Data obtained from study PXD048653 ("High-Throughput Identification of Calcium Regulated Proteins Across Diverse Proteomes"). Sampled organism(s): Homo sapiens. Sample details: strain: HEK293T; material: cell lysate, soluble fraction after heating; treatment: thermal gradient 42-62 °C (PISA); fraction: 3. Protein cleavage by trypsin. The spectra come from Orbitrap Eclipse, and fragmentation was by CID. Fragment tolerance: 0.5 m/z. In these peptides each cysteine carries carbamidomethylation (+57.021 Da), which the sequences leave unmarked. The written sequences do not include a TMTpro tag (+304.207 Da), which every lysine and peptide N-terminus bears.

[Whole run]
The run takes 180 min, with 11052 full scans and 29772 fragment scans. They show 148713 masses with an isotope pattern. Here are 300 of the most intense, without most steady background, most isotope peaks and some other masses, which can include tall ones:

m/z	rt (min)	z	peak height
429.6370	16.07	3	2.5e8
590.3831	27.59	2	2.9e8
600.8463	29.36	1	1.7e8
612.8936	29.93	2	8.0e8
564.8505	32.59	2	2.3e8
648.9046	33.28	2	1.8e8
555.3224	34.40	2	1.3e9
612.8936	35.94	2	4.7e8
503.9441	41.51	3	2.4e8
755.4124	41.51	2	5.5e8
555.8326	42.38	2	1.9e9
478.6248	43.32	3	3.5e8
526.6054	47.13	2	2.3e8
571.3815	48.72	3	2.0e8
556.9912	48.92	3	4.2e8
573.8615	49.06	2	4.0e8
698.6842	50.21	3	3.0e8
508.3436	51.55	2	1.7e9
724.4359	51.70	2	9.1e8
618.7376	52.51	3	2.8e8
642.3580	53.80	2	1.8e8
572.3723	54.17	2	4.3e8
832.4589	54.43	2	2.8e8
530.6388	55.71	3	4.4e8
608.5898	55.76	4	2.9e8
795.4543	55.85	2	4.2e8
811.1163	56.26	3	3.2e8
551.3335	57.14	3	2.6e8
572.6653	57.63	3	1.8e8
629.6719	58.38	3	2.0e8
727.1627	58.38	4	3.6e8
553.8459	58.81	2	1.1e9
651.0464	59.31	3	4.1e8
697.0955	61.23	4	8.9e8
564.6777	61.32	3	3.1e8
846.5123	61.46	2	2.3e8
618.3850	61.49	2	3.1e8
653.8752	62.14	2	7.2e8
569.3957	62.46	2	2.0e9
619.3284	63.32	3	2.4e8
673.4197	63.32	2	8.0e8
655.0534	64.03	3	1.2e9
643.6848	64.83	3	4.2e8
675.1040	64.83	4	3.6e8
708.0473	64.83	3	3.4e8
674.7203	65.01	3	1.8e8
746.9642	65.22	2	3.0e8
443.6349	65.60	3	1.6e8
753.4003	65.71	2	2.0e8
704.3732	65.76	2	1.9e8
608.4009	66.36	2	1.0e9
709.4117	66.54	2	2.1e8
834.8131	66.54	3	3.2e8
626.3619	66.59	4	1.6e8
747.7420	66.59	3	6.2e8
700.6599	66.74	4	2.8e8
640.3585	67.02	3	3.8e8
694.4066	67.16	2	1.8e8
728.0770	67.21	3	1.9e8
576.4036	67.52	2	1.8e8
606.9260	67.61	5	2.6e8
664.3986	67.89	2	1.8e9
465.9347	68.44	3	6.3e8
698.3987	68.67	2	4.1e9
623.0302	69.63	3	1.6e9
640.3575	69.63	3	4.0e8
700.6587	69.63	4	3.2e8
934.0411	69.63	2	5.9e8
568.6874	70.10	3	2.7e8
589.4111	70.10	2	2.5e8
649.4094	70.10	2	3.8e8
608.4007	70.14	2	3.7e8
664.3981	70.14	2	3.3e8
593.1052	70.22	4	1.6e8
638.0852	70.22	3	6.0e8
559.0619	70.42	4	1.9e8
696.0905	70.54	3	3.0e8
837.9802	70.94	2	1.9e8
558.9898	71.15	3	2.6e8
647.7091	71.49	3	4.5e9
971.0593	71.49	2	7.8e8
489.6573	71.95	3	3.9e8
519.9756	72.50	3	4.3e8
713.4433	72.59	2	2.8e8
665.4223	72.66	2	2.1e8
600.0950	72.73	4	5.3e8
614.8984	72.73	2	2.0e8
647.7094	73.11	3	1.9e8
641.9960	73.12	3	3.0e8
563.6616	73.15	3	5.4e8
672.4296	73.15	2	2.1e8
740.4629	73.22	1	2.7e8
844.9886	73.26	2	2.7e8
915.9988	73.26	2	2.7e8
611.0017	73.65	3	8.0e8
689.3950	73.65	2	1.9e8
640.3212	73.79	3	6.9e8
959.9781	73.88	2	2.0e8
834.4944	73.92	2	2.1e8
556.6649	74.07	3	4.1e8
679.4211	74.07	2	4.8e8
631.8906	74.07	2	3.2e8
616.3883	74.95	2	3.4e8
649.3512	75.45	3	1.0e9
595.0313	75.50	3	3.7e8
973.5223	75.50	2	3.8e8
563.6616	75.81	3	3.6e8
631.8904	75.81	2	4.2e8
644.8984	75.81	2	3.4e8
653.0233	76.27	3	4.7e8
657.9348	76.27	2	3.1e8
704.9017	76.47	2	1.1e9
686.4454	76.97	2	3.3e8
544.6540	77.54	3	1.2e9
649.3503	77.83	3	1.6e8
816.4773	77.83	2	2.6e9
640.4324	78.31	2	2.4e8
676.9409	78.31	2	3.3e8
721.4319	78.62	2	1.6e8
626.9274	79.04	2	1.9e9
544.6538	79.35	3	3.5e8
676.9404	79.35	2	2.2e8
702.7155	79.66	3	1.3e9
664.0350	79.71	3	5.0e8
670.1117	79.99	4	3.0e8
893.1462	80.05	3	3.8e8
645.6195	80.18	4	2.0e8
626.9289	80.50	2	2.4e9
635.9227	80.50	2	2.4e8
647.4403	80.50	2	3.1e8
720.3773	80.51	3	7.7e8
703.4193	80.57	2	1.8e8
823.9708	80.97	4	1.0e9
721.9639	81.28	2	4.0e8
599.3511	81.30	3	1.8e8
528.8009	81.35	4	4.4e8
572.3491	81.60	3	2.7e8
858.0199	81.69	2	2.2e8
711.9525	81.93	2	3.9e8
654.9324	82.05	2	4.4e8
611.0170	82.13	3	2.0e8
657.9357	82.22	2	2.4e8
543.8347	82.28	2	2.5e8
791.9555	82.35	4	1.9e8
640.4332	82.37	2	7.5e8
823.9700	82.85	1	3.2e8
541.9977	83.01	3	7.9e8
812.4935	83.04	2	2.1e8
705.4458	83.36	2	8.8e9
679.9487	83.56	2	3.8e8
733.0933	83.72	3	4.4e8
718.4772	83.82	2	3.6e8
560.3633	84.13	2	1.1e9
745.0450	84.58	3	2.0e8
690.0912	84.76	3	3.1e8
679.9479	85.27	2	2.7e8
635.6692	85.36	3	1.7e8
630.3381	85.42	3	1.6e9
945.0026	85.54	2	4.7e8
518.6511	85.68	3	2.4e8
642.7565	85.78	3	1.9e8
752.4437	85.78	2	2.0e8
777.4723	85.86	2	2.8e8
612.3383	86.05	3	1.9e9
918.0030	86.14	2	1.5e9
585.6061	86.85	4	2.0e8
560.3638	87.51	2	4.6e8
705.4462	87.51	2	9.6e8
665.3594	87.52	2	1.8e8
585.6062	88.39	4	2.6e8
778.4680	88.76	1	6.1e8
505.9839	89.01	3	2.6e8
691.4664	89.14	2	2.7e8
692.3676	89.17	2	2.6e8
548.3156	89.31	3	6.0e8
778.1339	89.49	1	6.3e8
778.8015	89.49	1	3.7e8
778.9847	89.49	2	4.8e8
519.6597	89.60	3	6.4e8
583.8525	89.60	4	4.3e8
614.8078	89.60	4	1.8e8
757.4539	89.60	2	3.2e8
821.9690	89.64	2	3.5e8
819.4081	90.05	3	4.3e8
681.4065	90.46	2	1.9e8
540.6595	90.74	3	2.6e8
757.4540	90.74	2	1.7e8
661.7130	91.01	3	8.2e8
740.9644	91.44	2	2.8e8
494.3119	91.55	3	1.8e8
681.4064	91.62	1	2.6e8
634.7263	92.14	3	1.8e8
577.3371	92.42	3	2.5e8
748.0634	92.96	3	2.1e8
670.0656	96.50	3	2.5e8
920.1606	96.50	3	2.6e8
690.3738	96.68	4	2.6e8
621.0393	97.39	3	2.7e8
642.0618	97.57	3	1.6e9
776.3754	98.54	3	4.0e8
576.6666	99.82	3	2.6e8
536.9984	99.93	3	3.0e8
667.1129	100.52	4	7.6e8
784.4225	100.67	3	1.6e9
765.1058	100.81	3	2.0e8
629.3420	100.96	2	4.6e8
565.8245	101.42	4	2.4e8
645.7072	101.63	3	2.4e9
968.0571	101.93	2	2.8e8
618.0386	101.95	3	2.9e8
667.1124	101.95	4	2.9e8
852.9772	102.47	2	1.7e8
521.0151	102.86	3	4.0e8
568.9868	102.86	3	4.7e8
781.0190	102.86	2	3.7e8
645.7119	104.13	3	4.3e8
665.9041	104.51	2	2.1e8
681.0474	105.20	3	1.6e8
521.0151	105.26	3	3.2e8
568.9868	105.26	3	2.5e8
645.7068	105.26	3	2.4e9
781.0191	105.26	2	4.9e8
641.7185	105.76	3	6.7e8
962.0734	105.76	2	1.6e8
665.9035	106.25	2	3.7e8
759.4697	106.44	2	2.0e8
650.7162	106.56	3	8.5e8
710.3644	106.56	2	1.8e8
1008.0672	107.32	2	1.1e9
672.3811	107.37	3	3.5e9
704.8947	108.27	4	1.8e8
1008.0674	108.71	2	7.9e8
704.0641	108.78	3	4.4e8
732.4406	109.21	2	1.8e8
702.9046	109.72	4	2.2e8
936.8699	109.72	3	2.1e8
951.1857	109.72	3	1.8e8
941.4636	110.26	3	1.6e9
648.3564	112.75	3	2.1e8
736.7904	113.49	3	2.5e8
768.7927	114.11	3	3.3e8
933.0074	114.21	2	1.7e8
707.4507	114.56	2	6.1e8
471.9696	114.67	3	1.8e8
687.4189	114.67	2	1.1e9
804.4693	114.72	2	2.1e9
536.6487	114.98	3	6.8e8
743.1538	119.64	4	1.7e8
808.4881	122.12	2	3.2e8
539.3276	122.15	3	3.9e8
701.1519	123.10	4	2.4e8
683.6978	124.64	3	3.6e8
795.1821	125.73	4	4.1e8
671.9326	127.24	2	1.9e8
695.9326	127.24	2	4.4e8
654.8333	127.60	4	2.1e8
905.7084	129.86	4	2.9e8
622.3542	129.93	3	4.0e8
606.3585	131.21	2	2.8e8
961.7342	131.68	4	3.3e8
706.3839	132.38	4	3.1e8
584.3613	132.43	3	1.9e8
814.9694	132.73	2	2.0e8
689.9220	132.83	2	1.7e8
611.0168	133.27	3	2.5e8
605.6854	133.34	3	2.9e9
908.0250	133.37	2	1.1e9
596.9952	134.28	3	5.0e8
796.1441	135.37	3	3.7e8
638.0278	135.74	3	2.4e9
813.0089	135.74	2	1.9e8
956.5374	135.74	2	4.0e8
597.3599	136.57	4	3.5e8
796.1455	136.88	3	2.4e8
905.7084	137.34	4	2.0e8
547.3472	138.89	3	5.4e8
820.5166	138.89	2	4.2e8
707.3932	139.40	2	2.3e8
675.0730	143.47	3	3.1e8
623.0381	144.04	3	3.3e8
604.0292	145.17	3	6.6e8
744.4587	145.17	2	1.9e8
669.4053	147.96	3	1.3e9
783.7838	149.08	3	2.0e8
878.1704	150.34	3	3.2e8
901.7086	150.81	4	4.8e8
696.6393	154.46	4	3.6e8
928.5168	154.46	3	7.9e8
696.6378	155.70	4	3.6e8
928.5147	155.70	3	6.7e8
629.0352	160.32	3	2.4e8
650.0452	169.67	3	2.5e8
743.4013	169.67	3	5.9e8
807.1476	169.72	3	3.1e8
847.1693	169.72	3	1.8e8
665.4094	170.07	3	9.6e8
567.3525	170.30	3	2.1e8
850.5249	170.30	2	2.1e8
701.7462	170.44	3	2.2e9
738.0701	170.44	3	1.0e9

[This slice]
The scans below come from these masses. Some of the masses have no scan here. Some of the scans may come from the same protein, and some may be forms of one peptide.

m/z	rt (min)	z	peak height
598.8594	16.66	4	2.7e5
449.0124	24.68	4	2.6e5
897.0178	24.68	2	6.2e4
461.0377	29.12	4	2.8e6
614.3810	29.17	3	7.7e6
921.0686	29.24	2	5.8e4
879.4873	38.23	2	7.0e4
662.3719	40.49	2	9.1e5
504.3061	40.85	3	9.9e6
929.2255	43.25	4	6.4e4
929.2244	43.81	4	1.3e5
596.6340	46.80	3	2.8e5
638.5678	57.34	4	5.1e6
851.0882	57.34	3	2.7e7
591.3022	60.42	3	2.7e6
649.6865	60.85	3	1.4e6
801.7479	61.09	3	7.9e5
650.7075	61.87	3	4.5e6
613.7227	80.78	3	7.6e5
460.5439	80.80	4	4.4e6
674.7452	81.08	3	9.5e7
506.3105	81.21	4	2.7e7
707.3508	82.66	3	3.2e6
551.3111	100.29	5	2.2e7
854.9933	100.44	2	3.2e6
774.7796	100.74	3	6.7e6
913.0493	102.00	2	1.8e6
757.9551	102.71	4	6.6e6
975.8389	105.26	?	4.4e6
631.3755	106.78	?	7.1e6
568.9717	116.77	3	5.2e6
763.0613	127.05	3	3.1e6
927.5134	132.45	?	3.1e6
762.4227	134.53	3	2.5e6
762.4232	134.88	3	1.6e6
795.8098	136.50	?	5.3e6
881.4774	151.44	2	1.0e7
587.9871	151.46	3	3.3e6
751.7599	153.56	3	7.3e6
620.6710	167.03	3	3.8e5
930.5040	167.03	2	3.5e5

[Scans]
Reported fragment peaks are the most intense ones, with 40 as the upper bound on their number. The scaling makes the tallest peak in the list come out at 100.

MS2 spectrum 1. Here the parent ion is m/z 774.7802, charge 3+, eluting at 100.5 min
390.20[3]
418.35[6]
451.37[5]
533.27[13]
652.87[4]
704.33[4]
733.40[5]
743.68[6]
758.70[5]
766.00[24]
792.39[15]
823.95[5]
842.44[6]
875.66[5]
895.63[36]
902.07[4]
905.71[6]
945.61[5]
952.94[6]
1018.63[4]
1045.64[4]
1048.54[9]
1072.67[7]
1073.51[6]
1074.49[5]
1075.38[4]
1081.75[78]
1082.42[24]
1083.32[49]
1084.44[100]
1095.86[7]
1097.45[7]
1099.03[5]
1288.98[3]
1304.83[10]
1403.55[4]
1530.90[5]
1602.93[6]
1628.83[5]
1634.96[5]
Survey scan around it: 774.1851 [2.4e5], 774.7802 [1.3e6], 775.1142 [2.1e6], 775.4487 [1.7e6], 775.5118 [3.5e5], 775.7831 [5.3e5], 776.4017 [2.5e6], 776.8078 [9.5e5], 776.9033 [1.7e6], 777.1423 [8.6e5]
Proposed peptides:
  LDSGDLLQQAQEIRK, probability 99%
Protein: Nicotinate phosphoribosyltransferase (NAPRT, Q6XQN6)
Peaks accounted for: 390.20 [a1], 418.35 [b1], 451.37 [y1], 533.27 [b2], 652.87 [y8²⁺], 766.00 [y10²⁺], 792.39 [b5], 895.63 [y13²⁺], 905.71 [b6], 952.94 [y14²⁺], 1018.63 [b7], 1048.54 [y6], 1304.83 [y8], 1530.90 [y10], 1602.93 [b12]

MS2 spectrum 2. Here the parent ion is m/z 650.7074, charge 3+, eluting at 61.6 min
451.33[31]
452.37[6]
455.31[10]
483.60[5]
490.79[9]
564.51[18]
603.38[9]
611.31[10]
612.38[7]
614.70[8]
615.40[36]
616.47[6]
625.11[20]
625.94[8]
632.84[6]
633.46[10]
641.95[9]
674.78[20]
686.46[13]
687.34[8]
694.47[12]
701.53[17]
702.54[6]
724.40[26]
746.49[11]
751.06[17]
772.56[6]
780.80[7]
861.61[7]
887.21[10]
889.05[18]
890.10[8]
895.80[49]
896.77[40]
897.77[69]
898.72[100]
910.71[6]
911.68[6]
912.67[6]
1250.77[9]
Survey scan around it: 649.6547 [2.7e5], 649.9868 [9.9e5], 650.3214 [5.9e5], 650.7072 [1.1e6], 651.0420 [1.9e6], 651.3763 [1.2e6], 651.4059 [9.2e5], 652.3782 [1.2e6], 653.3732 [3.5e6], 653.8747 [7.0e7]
Proposed peptides:
  LRSPAQYQVVLSER, probability 90%
Protein: Nicotinate phosphoribosyltransferase (NAPRT, Q6XQN6)
Peaks accounted for: 603.38 [y5], 625.11 [b8²⁺], 633.46 [a3], 674.78 [b9²⁺], 724.40 [b10²⁺], 780.80 [b11²⁺]

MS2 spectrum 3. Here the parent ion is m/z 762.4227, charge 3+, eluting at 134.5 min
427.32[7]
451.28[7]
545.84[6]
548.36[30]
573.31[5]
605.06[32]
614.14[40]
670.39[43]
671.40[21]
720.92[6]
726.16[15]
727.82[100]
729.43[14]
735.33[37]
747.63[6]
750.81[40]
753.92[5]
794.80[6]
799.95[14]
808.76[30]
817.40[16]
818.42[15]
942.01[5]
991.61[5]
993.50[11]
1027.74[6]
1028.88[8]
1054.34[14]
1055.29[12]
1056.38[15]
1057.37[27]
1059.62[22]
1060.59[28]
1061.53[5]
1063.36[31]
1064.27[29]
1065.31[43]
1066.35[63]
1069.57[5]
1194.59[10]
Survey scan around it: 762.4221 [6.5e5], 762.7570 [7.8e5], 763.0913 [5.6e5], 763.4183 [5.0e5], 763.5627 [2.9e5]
Proposed peptides:
  VKW(+31.99)GDIEFPPPFGR, probability 85%
  something unlisted, probability 15%
Protein: ATP-citrate synthase (ACLY, P53396)
Peaks accounted for: 573.31 [y5], 614.14 [b5²⁺], 670.39 [y6], 671.40 [y6 13C], 726.16 [b7-H2O²⁺], 735.33 [b7²⁺], 808.76 [b8²⁺ or a2], 817.40 [y7], 1027.74 [b12²⁺], 1056.38 [b13²⁺], 1059.62 [y9]

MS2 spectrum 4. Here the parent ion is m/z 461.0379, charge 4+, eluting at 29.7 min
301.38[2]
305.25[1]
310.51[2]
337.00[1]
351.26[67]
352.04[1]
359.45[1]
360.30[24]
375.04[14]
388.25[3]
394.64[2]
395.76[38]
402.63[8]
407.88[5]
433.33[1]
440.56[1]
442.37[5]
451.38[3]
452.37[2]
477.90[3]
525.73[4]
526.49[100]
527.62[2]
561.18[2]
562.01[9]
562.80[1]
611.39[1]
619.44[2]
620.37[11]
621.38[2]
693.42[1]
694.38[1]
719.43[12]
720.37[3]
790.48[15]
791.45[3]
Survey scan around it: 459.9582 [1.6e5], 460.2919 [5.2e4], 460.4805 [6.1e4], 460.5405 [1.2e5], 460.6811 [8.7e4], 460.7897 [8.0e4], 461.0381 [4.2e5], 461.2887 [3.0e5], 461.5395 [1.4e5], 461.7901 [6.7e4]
Proposed peptides:
  ADEVAPAKK, probability 99%
Protein: ATP-citrate synthase (ACLY, P53396)
Peaks accounted for: 351.26 [b4-H2O²⁺ or y4³⁺], 360.30 [b4²⁺], 375.04 [y5³⁺], 395.76 [b5²⁺], 442.37 [y2²⁺], 451.38 [y1], 477.90 [y3²⁺], 526.49 [y4²⁺], 562.01 [y5²⁺], 620.37 [b3], 621.38 [b3 13C], 719.43 [b4], 720.37 [b4 13C], 790.48 [b5], 791.45 [b5 13C]

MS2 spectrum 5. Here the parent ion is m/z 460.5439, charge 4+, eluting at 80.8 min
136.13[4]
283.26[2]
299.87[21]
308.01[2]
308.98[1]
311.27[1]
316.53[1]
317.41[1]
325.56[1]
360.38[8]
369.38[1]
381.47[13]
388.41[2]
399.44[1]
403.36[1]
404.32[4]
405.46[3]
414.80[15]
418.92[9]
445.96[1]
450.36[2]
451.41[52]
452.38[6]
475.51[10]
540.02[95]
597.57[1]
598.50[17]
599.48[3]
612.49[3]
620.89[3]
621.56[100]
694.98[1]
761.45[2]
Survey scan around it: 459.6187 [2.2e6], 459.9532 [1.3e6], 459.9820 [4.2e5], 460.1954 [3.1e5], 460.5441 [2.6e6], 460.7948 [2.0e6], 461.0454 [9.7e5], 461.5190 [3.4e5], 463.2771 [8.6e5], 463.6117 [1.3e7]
Proposed peptides:
  KVIEYFK, probability 99%
Protein: Mini-chromosome maintenance complex-binding protein (MCMBP, Q9BTE3)
Peaks accounted for: 136.13 [imm(Y)], 299.87 [y2²⁺], 381.47 [y3²⁺], 418.92 [b2²⁺], 451.41 [y1], 452.38 [y1 13C], 475.51 [b3²⁺], 540.02 [b4²⁺], 598.50 [y2], 599.48 [y2 13C], 612.49 [b5-H2O²⁺], 621.56 [b5²⁺], 761.45 [y3]

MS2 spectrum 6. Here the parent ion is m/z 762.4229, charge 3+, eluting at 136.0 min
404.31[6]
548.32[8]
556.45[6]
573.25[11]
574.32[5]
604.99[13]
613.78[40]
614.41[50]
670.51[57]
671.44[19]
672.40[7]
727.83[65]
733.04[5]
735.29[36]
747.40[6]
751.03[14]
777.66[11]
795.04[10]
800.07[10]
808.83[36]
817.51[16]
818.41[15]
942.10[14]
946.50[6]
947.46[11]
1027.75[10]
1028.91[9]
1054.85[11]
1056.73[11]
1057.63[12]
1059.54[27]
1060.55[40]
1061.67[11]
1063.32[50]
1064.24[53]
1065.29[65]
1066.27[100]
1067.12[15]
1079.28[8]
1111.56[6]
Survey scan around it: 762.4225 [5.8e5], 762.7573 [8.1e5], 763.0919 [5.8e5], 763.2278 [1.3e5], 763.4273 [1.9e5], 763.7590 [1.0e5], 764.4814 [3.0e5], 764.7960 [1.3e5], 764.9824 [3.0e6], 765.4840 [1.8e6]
Same precursor as scan 3, but 2 min later. Shared peaks include scan 3's b5²⁺, b7²⁺, b12²⁺, y5, y6, y7 and y9.
Proposed peptides:
  VKW(+31.99)GDIEFPPPFGR, probability 85%
  something unlisted, probability 15%
Protein: ATP-citrate synthase (ACLY, P53396)
Peaks accounted for: 404.31 [b1], 573.25 [y5], 574.32 [y5 13C], 613.78 [b5²⁺], 670.51 [y6], 671.44 [y6 13C], 735.29 [b7²⁺], 808.83 [b8²⁺ or a2], 817.51 [y7], 946.50 [y8], 1027.75 [b12²⁺], 1054.85 [b3], 1059.54 [y9], 1111.56 [b4]

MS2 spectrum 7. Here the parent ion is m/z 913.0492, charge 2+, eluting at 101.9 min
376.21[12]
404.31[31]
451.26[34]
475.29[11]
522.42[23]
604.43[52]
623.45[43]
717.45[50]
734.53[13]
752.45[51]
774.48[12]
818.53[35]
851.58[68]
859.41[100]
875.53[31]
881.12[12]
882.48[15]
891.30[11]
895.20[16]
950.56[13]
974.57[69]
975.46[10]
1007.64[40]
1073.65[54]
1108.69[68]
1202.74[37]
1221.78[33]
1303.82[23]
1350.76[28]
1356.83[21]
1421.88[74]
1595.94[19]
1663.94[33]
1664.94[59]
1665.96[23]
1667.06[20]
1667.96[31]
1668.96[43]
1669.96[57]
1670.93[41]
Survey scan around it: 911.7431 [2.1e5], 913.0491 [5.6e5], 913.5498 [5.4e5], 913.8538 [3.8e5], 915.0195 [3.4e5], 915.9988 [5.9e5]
Proposed peptides:
  VAEITGVVETAK, probability 99%
Protein: RNA polymerase-associated protein RTF1 homolog (RTF1, Q92541)
Peaks accounted for: 376.21 [a1], 404.31 [b1], 451.26 [y1], 475.29 [b2], 522.42 [y2], 604.43 [b3], 623.45 [y3], 717.45 [b4], 734.53 [y4-H2O], 752.45 [y4], 818.53 [b5], 851.58 [y5], 875.53 [b6], 950.56 [y6], 974.57 [b7], 975.46 [b7 13C], 1007.64 [y7], 1073.65 [b8], 1108.69 [y8], 1202.74 [b9], 1221.78 [y9], 1303.82 [b10], 1350.76 [y10], 1356.83 [b11-H2O], 1421.88 [y11]

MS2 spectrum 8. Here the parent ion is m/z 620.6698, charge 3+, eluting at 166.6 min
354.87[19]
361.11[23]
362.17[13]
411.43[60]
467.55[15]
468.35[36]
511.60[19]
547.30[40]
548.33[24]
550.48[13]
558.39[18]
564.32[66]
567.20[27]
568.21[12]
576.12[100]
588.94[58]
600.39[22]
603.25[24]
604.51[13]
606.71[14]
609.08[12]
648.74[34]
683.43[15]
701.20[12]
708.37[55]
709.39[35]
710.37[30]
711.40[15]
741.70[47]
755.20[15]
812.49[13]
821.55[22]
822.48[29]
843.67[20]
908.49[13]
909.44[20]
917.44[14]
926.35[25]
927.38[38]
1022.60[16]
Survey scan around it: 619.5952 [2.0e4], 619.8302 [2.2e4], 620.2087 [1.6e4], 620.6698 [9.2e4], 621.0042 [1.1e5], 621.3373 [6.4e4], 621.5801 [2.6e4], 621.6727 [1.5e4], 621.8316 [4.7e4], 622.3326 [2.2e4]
Proposed peptides:
  AFQGLLDTYSVWR, probability 99%
Protein: Nicotinate phosphoribosyltransferase (NAPRT, Q6XQN6)
Peaks accounted for: 354.87 [b4²⁺], 361.11 [y2], 547.30 [y4], 576.12 [b8²⁺], 701.20 [b10²⁺], 708.37 [b4], 710.37 [y5], 711.40 [y5 13C], 821.55 [b5], 843.67 [b12²⁺], 909.44 [y7-NH3], 926.35 [y7]

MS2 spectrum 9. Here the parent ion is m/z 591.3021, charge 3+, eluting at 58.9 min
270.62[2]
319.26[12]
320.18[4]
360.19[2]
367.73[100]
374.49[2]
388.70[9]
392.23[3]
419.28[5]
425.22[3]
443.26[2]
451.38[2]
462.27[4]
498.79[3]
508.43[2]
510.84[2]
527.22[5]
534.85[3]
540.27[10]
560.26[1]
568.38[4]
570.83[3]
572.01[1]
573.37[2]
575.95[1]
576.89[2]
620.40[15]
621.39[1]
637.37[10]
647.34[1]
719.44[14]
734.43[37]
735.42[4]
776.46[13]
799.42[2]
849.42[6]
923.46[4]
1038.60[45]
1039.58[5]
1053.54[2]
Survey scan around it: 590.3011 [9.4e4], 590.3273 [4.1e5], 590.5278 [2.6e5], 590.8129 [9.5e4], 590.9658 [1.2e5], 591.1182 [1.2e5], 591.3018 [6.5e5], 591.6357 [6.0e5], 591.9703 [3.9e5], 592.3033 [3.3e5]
Proposed peptides:
  SPMVGFDPPPHMR, probability 99%
Protein: Transducin-like enhancer protein 1 (TLE1, Q04724)
Peaks accounted for: 270.62 [y4²⁺], 319.26 [y5²⁺], 367.73 [y6²⁺], 388.70 [b5²⁺], 392.23 [b1], 443.26 [y3], 462.27 [b6²⁺], 498.79 [y8²⁺], 510.84 [b7-H2O²⁺], 527.22 [y9²⁺], 540.27 [y4], 576.89 [y10²⁺], 620.40 [b3], 621.39 [b3 13C], 637.37 [y5], 719.44 [b4], 734.43 [y6], 735.42 [y6 13C], 776.46 [b5], 799.42 [b12²⁺], 849.42 [y7], 923.46 [b6], 1038.60 [b7], 1039.58 [b7 13C], 1053.54 [y9]

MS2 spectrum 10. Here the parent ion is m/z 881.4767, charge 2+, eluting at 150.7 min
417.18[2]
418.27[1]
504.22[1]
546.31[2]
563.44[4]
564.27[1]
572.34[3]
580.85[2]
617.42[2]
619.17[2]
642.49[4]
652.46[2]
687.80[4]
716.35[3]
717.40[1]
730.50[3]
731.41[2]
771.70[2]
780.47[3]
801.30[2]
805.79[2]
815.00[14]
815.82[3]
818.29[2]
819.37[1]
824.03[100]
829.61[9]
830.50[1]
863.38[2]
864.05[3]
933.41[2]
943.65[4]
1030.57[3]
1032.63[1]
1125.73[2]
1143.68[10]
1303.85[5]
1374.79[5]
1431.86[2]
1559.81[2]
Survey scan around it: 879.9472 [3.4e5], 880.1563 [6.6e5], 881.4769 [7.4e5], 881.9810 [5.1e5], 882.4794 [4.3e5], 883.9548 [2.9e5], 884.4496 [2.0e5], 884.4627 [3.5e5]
Proposed peptides:
  LQALVNSLCAGQSP, probability 99%
Protein: Nicotinate phosphoribosyltransferase (NAPRT, Q6XQN6)
Peaks accounted for: 617.42 [b3], 730.50 [b4], 829.61 [b5], 830.50 [b5 13C], 933.41 [y9], 943.65 [b6], 1030.57 [b7], 1125.73 [b8-H2O], 1143.68 [b8], 1303.85 [b9], 1374.79 [b10], 1431.86 [b11], 1559.81 [b12]

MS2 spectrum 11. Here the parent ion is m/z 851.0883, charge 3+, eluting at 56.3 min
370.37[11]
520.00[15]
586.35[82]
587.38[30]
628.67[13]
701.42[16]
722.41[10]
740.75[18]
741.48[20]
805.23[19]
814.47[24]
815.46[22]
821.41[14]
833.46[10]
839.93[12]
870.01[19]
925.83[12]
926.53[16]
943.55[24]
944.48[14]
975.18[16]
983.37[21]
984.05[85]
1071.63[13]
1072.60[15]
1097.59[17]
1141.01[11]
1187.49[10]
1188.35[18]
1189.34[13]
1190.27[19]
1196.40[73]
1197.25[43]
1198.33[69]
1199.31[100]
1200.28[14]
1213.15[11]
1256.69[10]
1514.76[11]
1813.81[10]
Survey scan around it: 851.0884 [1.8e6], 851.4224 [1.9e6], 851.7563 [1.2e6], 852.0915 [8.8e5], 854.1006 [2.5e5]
Proposed peptides:
  YRDVAECGPQQELDLNSPR, probability 99%
Protein: Mini-chromosome maintenance complex-binding protein (MCMBP, Q9BTE3)
Peaks accounted for: 370.37 [b3²⁺], 520.00 [b6²⁺], 586.35 [y5], 587.38 [y5 13C], 628.67 [b8²⁺], 701.42 [y6], 722.41 [b3-NH3], 740.75 [b10²⁺], 805.23 [b11²⁺], 814.47 [y7], 925.83 [b13²⁺], 943.55 [y8], 944.48 [y8 13C], 983.37 [b14²⁺], 1071.63 [y9], 1141.01 [b17²⁺]

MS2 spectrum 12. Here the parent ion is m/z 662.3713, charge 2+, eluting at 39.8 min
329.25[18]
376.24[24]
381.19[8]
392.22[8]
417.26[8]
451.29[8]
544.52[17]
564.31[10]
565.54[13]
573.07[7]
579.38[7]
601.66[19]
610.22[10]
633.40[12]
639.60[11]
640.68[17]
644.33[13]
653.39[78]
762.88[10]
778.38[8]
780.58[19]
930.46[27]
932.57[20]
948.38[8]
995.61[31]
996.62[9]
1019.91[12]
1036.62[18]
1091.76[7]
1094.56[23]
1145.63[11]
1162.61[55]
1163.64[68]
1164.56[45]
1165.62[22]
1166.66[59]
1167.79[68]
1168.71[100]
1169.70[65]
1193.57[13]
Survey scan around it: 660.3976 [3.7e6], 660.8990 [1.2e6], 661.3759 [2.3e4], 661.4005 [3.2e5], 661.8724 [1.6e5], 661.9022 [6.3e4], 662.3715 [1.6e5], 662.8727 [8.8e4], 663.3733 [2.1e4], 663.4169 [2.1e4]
Proposed peptides:
  SLQFTNPGR, probability 90%
Protein: ARL14 effector protein (ARL14EP, Q8N8R7)
Peaks accounted for: 329.25 [y3], 392.22 [b1], 633.40 [b3], 653.39 [precursor-H2O²⁺], 780.58 [b4], 932.57 [y8], 995.61 [b6], 996.62 [b6 13C]

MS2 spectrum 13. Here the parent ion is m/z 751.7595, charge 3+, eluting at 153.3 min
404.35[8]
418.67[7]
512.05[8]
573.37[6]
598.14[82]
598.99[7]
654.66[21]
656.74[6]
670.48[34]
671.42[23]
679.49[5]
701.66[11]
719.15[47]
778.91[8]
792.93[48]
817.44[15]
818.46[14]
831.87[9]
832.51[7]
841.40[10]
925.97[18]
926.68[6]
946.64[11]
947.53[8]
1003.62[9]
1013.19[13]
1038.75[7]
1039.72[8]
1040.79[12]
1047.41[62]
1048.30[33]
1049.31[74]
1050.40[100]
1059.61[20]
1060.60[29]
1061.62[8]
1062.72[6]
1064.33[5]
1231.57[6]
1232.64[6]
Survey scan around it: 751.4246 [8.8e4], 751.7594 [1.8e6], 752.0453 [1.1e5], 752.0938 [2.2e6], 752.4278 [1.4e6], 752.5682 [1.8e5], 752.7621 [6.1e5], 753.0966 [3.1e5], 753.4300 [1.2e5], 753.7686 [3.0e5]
Compared with scan 3, the neutral mass is about 31.99 Da lighter. The peaks in common include that scan's y5, y6, y7 and y9. Shifted by that mass, divided by the ion's charge: that scan's b5²⁺ to 598.14, b7²⁺ to 719.15.
Proposed peptides:
  VKWGDIEFPPPFGR, probability 99%
Protein: ATP-citrate synthase (ACLY, P53396)
Peaks accounted for: 404.35 [b1], 512.05 [b3²⁺], 573.37 [y5], 598.14 [b5²⁺], 654.66 [b6²⁺], 670.48 [y6], 719.15 [b7²⁺], 792.93 [b8²⁺], 817.44 [y7], 841.40 [b9²⁺], 925.97 [y13²⁺], 946.64 [y8], 947.53 [y8 13C], 1059.61 [y9], 1231.57 [y11]

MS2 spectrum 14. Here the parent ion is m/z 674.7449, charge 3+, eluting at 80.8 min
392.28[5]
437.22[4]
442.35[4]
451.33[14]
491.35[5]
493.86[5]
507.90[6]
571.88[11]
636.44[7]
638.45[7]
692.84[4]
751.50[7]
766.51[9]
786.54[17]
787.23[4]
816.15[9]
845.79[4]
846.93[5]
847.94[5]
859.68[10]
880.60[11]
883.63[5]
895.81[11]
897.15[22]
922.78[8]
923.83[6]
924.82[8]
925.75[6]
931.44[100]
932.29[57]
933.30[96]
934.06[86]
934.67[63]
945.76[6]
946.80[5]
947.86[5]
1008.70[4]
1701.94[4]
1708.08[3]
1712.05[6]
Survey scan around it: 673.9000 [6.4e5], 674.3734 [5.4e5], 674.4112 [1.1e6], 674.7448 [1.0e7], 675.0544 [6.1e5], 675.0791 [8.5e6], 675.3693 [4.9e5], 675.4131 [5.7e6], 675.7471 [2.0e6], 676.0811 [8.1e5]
Proposed peptides:
  SVFLEQMKK, probability 90%
Protein: eIF5-mimic protein 2 (BZW1, Q7L1Q6)
Peaks accounted for: 392.28 [b1], 442.35 [y2²⁺], 451.33 [y1], 491.35 [b2], 507.90 [y3²⁺], 571.88 [y4²⁺], 636.44 [y5²⁺], 638.45 [b3], 692.84 [y6²⁺], 751.50 [b4], 766.51 [y7²⁺], 786.54 [b8²⁺], 816.15 [y8²⁺], 880.60 [b5], 883.63 [y2], 1008.70 [b6]

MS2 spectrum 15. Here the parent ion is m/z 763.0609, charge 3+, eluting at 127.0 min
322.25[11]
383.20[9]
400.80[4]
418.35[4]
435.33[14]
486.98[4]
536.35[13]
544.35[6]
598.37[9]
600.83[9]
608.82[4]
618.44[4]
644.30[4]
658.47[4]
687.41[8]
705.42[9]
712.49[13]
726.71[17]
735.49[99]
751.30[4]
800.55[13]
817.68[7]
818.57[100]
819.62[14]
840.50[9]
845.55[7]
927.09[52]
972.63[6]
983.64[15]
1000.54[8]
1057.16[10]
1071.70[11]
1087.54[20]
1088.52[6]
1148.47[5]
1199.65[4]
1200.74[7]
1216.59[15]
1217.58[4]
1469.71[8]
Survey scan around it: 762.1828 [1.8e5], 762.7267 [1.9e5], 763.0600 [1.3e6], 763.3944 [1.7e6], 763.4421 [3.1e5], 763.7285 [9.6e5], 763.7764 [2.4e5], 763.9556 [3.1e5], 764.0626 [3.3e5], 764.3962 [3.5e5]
Proposed peptides:
  IAESLPGVESCQNYLFR, probability 99%
Protein: Histone-lysine N-methyltransferase 2D (KMT2D, O14686)
Peaks accounted for: 322.25 [y2], 435.33 [y3], 486.98 [b7²⁺], 536.35 [b8²⁺], 544.35 [y8²⁺], 598.37 [y4], 600.83 [b9²⁺], 608.82 [y9²⁺], 618.44 [b3], 644.30 [b10²⁺], 658.47 [y10²⁺], 705.42 [b4], 712.49 [y5], 726.71 [y12-H2O²⁺ or y12-NH3²⁺], 735.49 [y12²⁺], 800.55 [b5-H2O], 818.57 [b5], 819.62 [b5 13C], 840.50 [y6], 845.55 [b13²⁺], 927.09 [b14²⁺], 972.63 [b7], 983.64 [b15²⁺], 1000.54 [y7], 1057.16 [b16²⁺], 1071.70 [b8], 1087.54 [y8], 1088.52 [y8 13C], 1199.65 [y9-NH3], 1200.74 [b9], 1216.59 [y9], 1217.58 [y9 13C], 1469.71 [y12]

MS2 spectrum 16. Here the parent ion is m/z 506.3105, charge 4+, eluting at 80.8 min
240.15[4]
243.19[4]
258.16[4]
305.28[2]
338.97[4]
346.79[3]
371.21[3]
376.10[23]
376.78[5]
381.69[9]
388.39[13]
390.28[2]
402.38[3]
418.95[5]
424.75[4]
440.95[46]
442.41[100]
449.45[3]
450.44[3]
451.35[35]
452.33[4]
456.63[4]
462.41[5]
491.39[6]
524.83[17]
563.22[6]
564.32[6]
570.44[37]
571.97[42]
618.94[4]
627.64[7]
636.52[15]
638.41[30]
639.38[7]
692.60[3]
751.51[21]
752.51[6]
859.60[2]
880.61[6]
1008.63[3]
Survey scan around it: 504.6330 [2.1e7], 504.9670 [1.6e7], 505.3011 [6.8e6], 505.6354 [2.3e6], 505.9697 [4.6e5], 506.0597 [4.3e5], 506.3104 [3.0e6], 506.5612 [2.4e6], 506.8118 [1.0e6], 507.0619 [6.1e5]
The same neutral mass as scan 14, at another charge and at about the same time. Shared peaks include that scan's b3, b4, b5, b6, y1, y2²⁺, y4²⁺ and y5²⁺.
Proposed peptides:
  SVFLEQMKK, probability 99%
Protein: eIF5-mimic protein 2 (BZW1, Q7L1Q6)
Peaks accounted for: 376.10 [b4²⁺ or y4-NH3³⁺], 381.69 [y4³⁺], 440.95 [b5²⁺], 442.41 [y2²⁺], 451.35 [y1], 452.33 [y1 13C], 491.39 [b2], 570.44 [b7²⁺], 571.97 [y4²⁺], 636.52 [y5²⁺], 638.41 [b3], 639.38 [b3 13C], 751.51 [b4], 752.51 [b4 13C], 880.61 [b5], 1008.63 [b6]

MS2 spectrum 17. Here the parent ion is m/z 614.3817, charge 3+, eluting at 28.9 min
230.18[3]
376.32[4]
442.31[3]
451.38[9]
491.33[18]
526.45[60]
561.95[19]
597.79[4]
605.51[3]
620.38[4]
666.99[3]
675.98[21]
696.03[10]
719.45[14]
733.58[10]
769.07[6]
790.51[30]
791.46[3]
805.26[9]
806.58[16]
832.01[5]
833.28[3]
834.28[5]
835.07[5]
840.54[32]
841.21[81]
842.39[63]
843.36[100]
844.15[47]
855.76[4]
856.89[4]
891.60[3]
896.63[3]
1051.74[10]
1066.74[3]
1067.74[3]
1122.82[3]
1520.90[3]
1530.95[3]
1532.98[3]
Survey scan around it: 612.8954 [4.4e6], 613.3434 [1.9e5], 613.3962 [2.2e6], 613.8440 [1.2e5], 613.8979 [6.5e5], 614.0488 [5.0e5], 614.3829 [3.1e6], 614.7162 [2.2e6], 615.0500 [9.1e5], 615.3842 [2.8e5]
Same neutral mass as scan 4, in a different charge state. Shared peaks include that scan's b3, b4, b5, y1, y2²⁺, y4²⁺ and y5²⁺.
Proposed peptides:
  ADEVAPAKK, probability 99%
Protein: ATP-citrate synthase (ACLY, P53396)
Peaks accounted for: 376.32 [b1], 442.31 [y2²⁺], 451.38 [y1], 491.33 [b2], 526.45 [y4²⁺], 561.95 [y5²⁺], 620.38 [b3], 666.99 [y7-H2O²⁺], 675.98 [y7²⁺], 696.03 [b8²⁺], 719.45 [b4], 733.58 [y8²⁺], 790.51 [b5], 791.46 [b5 13C], 1051.74 [y4], 1122.82 [y5]

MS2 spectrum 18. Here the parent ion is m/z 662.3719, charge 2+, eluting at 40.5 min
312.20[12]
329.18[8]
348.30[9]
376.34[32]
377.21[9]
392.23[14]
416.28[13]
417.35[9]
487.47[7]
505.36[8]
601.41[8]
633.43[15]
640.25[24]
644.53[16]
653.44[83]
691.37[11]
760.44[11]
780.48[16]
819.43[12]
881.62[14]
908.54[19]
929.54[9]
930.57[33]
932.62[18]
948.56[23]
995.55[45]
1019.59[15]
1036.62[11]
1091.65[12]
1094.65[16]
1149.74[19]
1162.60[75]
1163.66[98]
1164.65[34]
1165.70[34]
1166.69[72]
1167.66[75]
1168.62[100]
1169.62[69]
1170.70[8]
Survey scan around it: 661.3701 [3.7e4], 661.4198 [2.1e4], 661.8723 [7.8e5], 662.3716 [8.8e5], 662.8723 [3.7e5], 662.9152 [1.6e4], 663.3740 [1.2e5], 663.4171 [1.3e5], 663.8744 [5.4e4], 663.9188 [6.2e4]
Same precursor as scan 12. Recurring here: scan 12's b1, b3, b4, b6, y3 and y8.
Proposed peptides:
  SLQFTNPGR, probability 99%
Protein: ARL14 effector protein (ARL14EP, Q8N8R7)
Peaks accounted for: 312.20 [y3-NH3], 329.18 [y3], 392.23 [b1], 487.47 [b2-H2O], 505.36 [b2], 633.43 [b3], 653.44 [precursor-H2O²⁺], 691.37 [y6], 780.48 [b4], 819.43 [y7], 881.62 [b5], 932.62 [y8], 995.55 [b6], 1149.74 [b8]

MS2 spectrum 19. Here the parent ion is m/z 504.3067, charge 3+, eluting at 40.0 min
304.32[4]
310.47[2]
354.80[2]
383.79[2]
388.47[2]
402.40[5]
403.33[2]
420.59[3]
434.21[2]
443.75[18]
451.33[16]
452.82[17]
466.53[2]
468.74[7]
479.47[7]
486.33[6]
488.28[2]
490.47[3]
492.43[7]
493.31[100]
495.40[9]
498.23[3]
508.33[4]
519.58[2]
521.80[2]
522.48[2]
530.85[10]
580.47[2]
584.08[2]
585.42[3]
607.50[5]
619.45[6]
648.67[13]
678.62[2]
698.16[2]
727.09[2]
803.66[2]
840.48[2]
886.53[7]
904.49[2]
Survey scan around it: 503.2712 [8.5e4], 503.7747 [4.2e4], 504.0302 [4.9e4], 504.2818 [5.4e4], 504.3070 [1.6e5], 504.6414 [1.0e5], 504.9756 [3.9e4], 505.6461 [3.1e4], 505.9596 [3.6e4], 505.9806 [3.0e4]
Proposed peptides:
  LGQEATVGK, probability 80%
  something unlisted, probability 20%
Protein: ATP-citrate synthase (ACLY, P53396), if the peptide is right
Peaks accounted for: 304.32 [y3²⁺], 402.40 [b5²⁺], 443.75 [b6-H2O²⁺], 451.33 [y1], 452.82 [b6²⁺], 493.31 [b7-H2O²⁺], 508.33 [y2], 530.85 [b8²⁺], 585.42 [b3-H2O], 607.50 [y3], 886.53 [b6-H2O], 904.49 [b6]

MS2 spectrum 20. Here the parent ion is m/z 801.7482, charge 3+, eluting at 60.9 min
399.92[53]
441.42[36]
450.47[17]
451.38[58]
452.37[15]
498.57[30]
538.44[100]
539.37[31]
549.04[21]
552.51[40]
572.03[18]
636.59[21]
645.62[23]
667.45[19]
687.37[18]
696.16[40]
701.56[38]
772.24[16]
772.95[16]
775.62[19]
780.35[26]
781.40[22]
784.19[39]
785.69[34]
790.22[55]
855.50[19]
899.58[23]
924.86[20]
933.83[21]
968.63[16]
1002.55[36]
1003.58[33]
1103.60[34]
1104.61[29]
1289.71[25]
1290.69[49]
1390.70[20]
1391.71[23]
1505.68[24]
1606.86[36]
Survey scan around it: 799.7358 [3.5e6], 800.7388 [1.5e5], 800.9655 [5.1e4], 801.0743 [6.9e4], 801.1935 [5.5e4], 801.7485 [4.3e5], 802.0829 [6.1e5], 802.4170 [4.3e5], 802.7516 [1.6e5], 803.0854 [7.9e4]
Proposed peptides:
  AYQSTFTGETNTPYSK, probability 99%
Protein: Histone-lysine N-methyltransferase 2D (KMT2D, O14686)
Peaks accounted for: 399.92 [y4²⁺], 450.47 [y5²⁺], 451.38 [y1], 452.37 [y1 13C], 538.44 [y2], 552.51 [b7²⁺], 572.03 [b8-H2O²⁺], 636.59 [b9-H2O²⁺], 645.62 [b9²⁺], 667.45 [b3], 696.16 [b10²⁺], 701.56 [y3 or y10²⁺], 855.50 [b5], 899.58 [y5], 933.83 [b14²⁺], 1002.55 [b6], 1103.60 [b7], 1104.61 [b7 13C], 1289.71 [b9], 1390.70 [b10]

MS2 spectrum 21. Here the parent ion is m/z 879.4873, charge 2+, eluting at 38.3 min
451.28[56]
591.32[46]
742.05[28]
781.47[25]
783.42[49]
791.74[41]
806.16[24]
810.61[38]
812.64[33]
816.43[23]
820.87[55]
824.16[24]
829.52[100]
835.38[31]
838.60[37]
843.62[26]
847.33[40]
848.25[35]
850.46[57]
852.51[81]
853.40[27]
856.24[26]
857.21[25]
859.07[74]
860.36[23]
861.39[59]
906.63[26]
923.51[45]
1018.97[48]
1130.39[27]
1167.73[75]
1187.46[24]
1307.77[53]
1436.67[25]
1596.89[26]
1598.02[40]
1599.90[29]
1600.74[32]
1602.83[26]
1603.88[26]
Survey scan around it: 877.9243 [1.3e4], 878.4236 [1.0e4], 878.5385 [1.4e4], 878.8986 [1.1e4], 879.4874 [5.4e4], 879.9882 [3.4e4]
Proposed peptides:
  GQTPFAGTQDK, probability 90%
Protein: Histone-lysine N-methyltransferase 2D (KMT2D, O14686)
Peaks accounted for: 451.28 [y1], 591.32 [b3], 835.38 [b5], 852.51 [y5], 853.40 [y5 13C], 906.63 [b6], 923.51 [y6], 1167.73 [y8], 1307.77 [b10]

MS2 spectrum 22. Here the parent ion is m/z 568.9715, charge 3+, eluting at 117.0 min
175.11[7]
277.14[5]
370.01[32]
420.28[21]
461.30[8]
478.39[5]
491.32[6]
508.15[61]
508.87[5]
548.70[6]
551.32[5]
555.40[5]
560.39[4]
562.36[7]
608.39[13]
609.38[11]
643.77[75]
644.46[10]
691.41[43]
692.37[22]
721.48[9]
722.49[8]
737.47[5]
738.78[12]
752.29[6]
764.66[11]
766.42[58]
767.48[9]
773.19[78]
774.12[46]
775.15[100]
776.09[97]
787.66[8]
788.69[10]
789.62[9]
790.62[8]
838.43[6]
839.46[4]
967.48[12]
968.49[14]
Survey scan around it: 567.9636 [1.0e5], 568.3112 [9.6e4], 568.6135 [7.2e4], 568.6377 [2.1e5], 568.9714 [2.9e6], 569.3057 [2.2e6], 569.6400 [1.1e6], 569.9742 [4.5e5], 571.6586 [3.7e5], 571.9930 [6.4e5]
Proposed peptides:
  DAAEFELFFRR, probability 99%
Protein: Nicotinate phosphoribosyltransferase (NAPRT, Q6XQN6)
Peaks accounted for: 175.11 [y1], 370.01 [y5²⁺], 420.28 [b1], 461.30 [y3-NH3], 478.39 [y3], 491.32 [b2], 508.15 [y7²⁺], 562.36 [b3], 643.77 [y10²⁺], 691.41 [b4], 692.37 [b4 13C], 721.48 [y5-NH3], 838.43 [b5], 967.48 [b6]

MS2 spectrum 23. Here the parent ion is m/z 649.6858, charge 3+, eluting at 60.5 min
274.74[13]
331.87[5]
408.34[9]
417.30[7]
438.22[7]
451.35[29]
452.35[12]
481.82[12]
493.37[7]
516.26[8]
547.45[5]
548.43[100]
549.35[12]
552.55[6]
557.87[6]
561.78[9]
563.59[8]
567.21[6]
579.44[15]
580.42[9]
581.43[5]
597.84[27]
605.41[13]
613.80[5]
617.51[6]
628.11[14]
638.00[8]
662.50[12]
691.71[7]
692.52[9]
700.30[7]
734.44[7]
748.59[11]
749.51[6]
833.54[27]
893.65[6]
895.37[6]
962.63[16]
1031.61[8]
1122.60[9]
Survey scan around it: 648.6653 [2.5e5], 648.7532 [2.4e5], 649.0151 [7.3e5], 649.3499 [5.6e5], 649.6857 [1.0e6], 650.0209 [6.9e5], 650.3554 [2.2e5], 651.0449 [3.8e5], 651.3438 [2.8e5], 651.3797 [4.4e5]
Proposed peptides:
  TLNTVECYNPK, probability 99%
Protein: Kelch-like protein 5 (KLHL5, Q96PQ7) (or a close relative)
Peaks accounted for: 274.74 [y2²⁺], 331.87 [y3²⁺], 408.34 [b5-H2O²⁺], 417.30 [b5²⁺], 451.35 [y1], 452.35 [y1 13C], 481.82 [b6²⁺], 493.37 [y5²⁺], 548.43 [y2], 549.35 [y2 13C], 557.87 [y6²⁺], 561.78 [b7²⁺], 605.41 [a3], 662.50 [y3], 700.30 [b9²⁺], 734.44 [b4], 833.54 [b5], 962.63 [b6], 1122.60 [b7]

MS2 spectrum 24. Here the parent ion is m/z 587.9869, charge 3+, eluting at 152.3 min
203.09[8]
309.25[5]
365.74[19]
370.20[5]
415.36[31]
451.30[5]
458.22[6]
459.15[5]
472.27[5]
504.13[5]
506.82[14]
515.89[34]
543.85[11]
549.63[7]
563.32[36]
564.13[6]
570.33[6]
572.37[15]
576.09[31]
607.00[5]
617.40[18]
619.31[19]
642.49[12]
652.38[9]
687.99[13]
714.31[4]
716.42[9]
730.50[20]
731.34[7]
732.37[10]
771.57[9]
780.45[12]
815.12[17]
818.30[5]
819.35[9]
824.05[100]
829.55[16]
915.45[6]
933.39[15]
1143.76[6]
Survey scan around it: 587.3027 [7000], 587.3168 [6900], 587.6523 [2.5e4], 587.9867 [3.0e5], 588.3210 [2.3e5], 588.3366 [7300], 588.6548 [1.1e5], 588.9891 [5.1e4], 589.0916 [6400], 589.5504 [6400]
The same neutral mass as scan 10, at another charge, but 2 min later. Shared peaks include scan 10's b3, b4, b5, b8 and y9.
Proposed peptides:
  LQALVNSLCAGQSP, probability 99%
Protein: Nicotinate phosphoribosyltransferase (NAPRT, Q6XQN6)
Peaks accounted for: 203.09 [y2], 309.25 [b3²⁺], 365.74 [b4²⁺], 370.20 [y4-H2O], 415.36 [b5²⁺], 458.22 [y9-H2O²⁺], 472.27 [b6²⁺], 506.82 [b7-H2O²⁺], 515.89 [b7²⁺], 563.32 [b8-H2O²⁺], 572.37 [b8²⁺], 617.40 [b3], 619.31 [y6], 652.38 [b9²⁺], 687.99 [b10²⁺], 714.31 [y7-H2O], 716.42 [b11²⁺], 730.50 [b4], 731.34 [b4 13C], 732.37 [y7], 771.57 [b12-H2O²⁺], 780.45 [b12²⁺], 815.12 [b13-H2O²⁺], 819.35 [y8], 824.05 [b13²⁺], 829.55 [b5], 933.39 [y9], 1143.76 [b8]

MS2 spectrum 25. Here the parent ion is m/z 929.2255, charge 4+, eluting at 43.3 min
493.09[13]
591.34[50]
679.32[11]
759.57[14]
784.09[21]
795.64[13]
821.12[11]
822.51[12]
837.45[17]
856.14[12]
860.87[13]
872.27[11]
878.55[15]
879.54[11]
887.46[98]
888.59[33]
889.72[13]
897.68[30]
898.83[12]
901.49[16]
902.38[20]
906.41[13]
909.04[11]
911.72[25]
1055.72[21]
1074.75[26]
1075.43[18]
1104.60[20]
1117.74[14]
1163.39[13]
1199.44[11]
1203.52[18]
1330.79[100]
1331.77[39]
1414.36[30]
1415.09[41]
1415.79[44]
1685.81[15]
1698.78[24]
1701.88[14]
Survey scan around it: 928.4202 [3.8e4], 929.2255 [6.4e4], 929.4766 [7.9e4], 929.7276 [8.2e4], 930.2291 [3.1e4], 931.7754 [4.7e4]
Proposed peptides:
  TGQPAQPAPSAQQPPRPPASPDEPSVAASSVGSSR, probability 60%
  something unlisted, probability 40%
Protein: Microtubule cross-linking factor 2 (MTCL2, O94964), if the peptide is right
Peaks accounted for: 493.09 [b7²⁺], 591.34 [b3], 679.32 [y7], 759.57 [b5 or y23³⁺], 784.09 [b13²⁺], 887.46 [b6 or y27³⁺], 902.38 [y10-H2O], 1055.72 [b8], 1074.75 [y22²⁺], 1104.60 [y12], 1414.36 [y29²⁺]

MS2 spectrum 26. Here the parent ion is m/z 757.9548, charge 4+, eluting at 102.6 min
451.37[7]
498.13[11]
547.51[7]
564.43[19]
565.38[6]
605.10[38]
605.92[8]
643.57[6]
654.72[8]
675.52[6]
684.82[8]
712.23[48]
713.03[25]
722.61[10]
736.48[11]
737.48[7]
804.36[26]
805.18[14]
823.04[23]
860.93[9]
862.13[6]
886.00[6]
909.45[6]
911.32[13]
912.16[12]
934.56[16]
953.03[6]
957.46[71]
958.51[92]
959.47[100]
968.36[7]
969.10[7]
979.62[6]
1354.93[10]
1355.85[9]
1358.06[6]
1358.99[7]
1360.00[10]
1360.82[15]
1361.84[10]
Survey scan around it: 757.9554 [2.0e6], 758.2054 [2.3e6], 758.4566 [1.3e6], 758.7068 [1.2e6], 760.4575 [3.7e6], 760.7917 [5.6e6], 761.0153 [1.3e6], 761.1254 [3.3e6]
Proposed peptides:
  AKGEVDVDVPKLEGDLK, probability 99%
Protein: Neuroblast differentiation-associated protein AHNAK (AHNAK, Q09666)
Peaks accounted for: 451.37 [y1], 498.13 [b4²⁺], 564.43 [y2], 565.38 [y2 13C], 605.10 [b6²⁺], 654.72 [b7²⁺], 712.23 [b8²⁺], 736.48 [y4], 804.36 [y9²⁺], 911.32 [y11²⁺], 959.47 [y12-H2O²⁺]

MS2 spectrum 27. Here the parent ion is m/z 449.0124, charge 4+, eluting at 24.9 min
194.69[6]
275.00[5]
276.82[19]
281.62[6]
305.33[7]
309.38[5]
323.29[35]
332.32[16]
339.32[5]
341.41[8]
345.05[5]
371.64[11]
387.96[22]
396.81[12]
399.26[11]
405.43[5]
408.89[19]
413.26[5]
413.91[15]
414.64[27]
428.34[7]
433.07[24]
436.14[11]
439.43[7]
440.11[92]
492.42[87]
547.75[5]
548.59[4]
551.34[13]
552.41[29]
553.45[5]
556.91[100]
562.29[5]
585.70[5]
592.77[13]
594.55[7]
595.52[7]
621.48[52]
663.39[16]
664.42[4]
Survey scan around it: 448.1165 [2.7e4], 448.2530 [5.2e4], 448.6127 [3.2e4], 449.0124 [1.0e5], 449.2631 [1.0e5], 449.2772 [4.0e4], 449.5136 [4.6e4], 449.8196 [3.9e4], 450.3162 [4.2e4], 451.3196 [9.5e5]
Proposed peptides:
  MDKEETK, probability 99%
Protein: Isoform 2 of Calumenin (CALU, O43852-2) (or a close relative)
Peaks accounted for: 341.41 [y3²⁺], 396.81 [y4-H2O²⁺], 436.14 [b1], 492.42 [b3²⁺], 551.34 [b2], 552.41 [y2], 553.45 [y2 13C], 556.91 [b4²⁺], 621.48 [b5²⁺]

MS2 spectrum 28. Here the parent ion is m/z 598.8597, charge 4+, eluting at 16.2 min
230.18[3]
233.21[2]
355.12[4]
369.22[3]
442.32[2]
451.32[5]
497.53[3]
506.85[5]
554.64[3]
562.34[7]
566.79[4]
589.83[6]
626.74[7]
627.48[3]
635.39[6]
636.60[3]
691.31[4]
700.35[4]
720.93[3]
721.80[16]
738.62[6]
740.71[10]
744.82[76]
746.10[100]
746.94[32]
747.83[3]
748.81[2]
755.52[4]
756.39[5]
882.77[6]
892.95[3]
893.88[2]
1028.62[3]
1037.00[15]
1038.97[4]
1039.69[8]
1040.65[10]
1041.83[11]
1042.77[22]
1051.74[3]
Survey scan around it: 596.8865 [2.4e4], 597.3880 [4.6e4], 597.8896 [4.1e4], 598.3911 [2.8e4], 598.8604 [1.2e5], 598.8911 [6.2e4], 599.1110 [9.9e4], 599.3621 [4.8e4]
Proposed peptides:
  KQEEEQEKK, probability 95%
Protein: RNA polymerase-associated protein RTF1 homolog (RTF1, Q92541)
Peaks accounted for: 369.22 [b1²⁺], 442.32 [y2²⁺], 451.32 [y1], 506.85 [y3²⁺], 635.39 [y5²⁺]

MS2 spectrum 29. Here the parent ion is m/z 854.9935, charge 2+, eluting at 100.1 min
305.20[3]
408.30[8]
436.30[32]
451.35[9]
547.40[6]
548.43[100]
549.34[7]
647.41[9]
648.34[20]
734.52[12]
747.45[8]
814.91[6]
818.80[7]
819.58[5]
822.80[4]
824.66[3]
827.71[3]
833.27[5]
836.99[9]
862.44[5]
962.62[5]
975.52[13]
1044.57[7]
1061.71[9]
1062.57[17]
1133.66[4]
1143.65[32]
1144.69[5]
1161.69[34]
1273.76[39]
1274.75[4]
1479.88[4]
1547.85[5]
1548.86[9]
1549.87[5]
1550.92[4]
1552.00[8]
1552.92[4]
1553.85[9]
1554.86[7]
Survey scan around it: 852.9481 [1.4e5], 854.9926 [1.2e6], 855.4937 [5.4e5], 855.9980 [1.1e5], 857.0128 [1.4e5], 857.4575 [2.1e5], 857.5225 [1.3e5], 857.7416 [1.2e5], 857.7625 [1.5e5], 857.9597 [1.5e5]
Proposed peptides:
  MPDVDISVPK, probability 99%
Protein: Neuroblast differentiation-associated protein AHNAK (AHNAK, Q09666)
Peaks accounted for: 408.30 [a1], 436.30 [b1], 451.35 [y1], 548.43 [y2], 549.34 [y2 13C], 647.41 [y3], 648.34 [b3], 734.52 [y4], 747.45 [b4], 862.44 [b5], 962.62 [y6], 975.52 [b6], 1061.71 [y7], 1062.57 [b7], 1133.66 [a8], 1143.65 [b8-H2O], 1144.69 [b8-H2O 13C], 1161.69 [b8], 1273.76 [y9], 1274.75 [y9 13C]

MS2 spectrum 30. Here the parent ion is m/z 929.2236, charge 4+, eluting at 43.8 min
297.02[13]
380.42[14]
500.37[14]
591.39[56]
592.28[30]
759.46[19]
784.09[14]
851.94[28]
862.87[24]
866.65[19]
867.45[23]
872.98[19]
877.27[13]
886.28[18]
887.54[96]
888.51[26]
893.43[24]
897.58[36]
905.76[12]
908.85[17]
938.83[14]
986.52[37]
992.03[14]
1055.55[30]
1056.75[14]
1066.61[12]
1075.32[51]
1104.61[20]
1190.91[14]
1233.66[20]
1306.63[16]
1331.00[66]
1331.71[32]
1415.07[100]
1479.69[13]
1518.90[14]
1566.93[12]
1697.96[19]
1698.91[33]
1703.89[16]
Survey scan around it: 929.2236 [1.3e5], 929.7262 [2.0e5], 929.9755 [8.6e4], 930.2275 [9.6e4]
Proposed peptides:
  TGQPAQPAPSAQQPPRPPASPDEPSVAASSVGSSR, probability 60%
  something unlisted, probability 40%
Protein: Microtubule cross-linking factor 2 (MTCL2, O94964), if the peptide is right
Peaks accounted for: 297.02 [y6²⁺], 380.42 [b5²⁺], 591.39 [b3], 759.46 [b5], 784.09 [b13²⁺], 887.54 [b6], 888.51 [b6 13C], 1055.55 [b8], 1056.75 [b8 13C], 1104.61 [y12], 1233.66 [y13], 1566.93 [b13]

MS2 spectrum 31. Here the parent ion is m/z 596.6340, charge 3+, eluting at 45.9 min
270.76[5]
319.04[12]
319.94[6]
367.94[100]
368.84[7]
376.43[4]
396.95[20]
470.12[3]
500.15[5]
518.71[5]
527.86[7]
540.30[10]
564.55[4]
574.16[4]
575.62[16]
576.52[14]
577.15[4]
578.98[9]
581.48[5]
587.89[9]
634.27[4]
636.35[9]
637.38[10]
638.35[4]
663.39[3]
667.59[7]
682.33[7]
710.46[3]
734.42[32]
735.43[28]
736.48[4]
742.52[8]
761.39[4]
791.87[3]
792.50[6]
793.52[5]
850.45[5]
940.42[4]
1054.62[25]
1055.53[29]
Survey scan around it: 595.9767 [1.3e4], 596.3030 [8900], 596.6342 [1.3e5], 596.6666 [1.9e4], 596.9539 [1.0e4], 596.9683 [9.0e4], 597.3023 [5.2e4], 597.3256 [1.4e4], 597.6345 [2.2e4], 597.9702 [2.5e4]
Against scan 9, this peptide measures about 16.00 Da heavier. Shared peaks include that scan's y4, y4²⁺, y5, y6 and y6²⁺. Moved by the same mass, divided by the ion's charge: scan 9's b3 to 636.35, b5 to 792.50, b5²⁺ to 396.95, b7 to 1054.62.
Proposed peptides:
  SPM(+15.99)VGFDPPPHMR, probability 95%
  SPM(+15.99)VGFDPHPPMR, probability 5%
Protein: Transducin-like enhancer protein 1 (TLE1, Q04724)
Peaks accounted for (top candidate): 270.76 [y4²⁺], 319.04 [y5²⁺ or b3²⁺], 367.94 [y6²⁺], 396.95 [b5²⁺], 540.30 [y4], 636.35 [b3], 637.38 [y5], 638.35 [y5 13C], 734.42 [y6], 792.50 [b5], 1054.62 [b7]

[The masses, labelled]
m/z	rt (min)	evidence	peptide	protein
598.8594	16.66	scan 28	KQEEEQEKK	RTF1
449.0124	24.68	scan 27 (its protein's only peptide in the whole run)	MDKEETK	CALU (or a close relative) (rests on one peptide)
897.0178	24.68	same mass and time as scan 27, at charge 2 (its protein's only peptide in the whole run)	MDKEETK	CALU (or a close relative) (rests on one peptide)
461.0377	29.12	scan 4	ADEVAPAKK	ACLY
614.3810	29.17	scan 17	ADEVAPAKK	ACLY
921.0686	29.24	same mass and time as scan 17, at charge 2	ADEVAPAKK	ACLY
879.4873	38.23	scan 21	GQTPFAGTQDK	KMT2D
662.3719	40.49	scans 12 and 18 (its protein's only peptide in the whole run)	SLQFTNPGR	ARL14EP (rests on one peptide)
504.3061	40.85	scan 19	LGQEATVGK (uncertain)	ACLY, if the peptide is right
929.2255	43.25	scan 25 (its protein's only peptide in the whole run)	TGQPAQPAPSAQQPPRPPASPDEPSVAASSVGSSR (uncertain)	MTCL2, if the peptide is right (rests on one peptide)
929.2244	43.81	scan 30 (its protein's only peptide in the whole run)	TGQPAQPAPSAQQPPRPPASPDEPSVAASSVGSSR (uncertain)	MTCL2, if the peptide is right (rests on one peptide)
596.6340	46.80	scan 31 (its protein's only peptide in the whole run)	SPM(+15.99)VGFDPPPHMR	TLE1 (rests on one peptide)
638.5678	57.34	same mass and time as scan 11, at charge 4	YRDVAECGPQQELDLNSPR	MCMBP
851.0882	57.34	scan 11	YRDVAECGPQQELDLNSPR	MCMBP
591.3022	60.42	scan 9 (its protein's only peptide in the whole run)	SPMVGFDPPPHMR	TLE1 (rests on one peptide)
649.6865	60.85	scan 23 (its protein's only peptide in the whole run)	TLNTVECYNPK	KLHL5 (or a close relative) (rests on one peptide)
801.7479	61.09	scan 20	AYQSTFTGETNTPYSK	KMT2D
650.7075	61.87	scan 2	LRSPAQYQVVLSER	NAPRT
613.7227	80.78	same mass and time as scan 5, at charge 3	KVIEYFK	MCMBP
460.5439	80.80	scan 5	KVIEYFK	MCMBP
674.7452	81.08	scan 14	SVFLEQMKK	BZW1
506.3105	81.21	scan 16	SVFLEQMKK	BZW1
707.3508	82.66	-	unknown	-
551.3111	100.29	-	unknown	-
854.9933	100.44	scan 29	MPDVDISVPK	AHNAK
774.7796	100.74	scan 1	LDSGDLLQQAQEIRK	NAPRT
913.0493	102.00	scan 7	VAEITGVVETAK	RTF1
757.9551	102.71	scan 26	AKGEVDVDVPKLEGDLK	AHNAK
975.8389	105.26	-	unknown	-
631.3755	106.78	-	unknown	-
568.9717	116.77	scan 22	DAAEFELFFRR	NAPRT
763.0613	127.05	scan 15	IAESLPGVESCQNYLFR	KMT2D
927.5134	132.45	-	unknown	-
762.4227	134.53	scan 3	VKW(+31.99)GDIEFPPPFGR	ACLY
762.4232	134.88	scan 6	VKW(+31.99)GDIEFPPPFGR	ACLY
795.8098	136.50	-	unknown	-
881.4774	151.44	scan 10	LQALVNSLCAGQSP	NAPRT
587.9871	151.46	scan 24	LQALVNSLCAGQSP	NAPRT
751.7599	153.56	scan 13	VKWGDIEFPPPFGR	ACLY
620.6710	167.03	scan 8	AFQGLLDTYSVWR	NAPRT
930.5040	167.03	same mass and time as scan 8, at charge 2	AFQGLLDTYSVWR	NAPRT

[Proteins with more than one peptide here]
- Scans 1, 2, 8, 10, 22 and 24: 5 peptides of Nicotinate phosphoribosyltransferase (NAPRT, Q6XQN6). These scans cover residues 37-47, 282-294, 319-333 and 511-538 of its 538 residues.
- Scans 3, 4, 6, 13 and 17: 2 peptides of ATP-citrate synthase (ACLY, P53396). These scans cover residues 231-244 and 461-469 of its 1101 residues. Scan 19 may belong here too.
- Scans 5 and 11: 2 peptides of Mini-chromosome maintenance complex-binding protein (MCMBP, Q9BTE3). These scans cover residues 31-37 and 102-120 of its 642 residues.
- Scans 7 and 28: 2 peptides of RNA polymerase-associated protein RTF1 homolog (RTF1, Q92541). These scans cover residues 242-250 and 402-413 of its 710 residues.
- Scans 15, 20 and 21: 3 peptides of Histone-lysine N-methyltransferase 2D (KMT2D, O14686). These scans cover residues 2735-2745, 5304-5320 and 5363-5378 of its 5537 residues.
- Scans 26 and 29: 2 peptides of Neuroblast differentiation-associated protein AHNAK (AHNAK, Q09666). These scans cover residues 2400-2416 and 5145-5154 of its 5890 residues.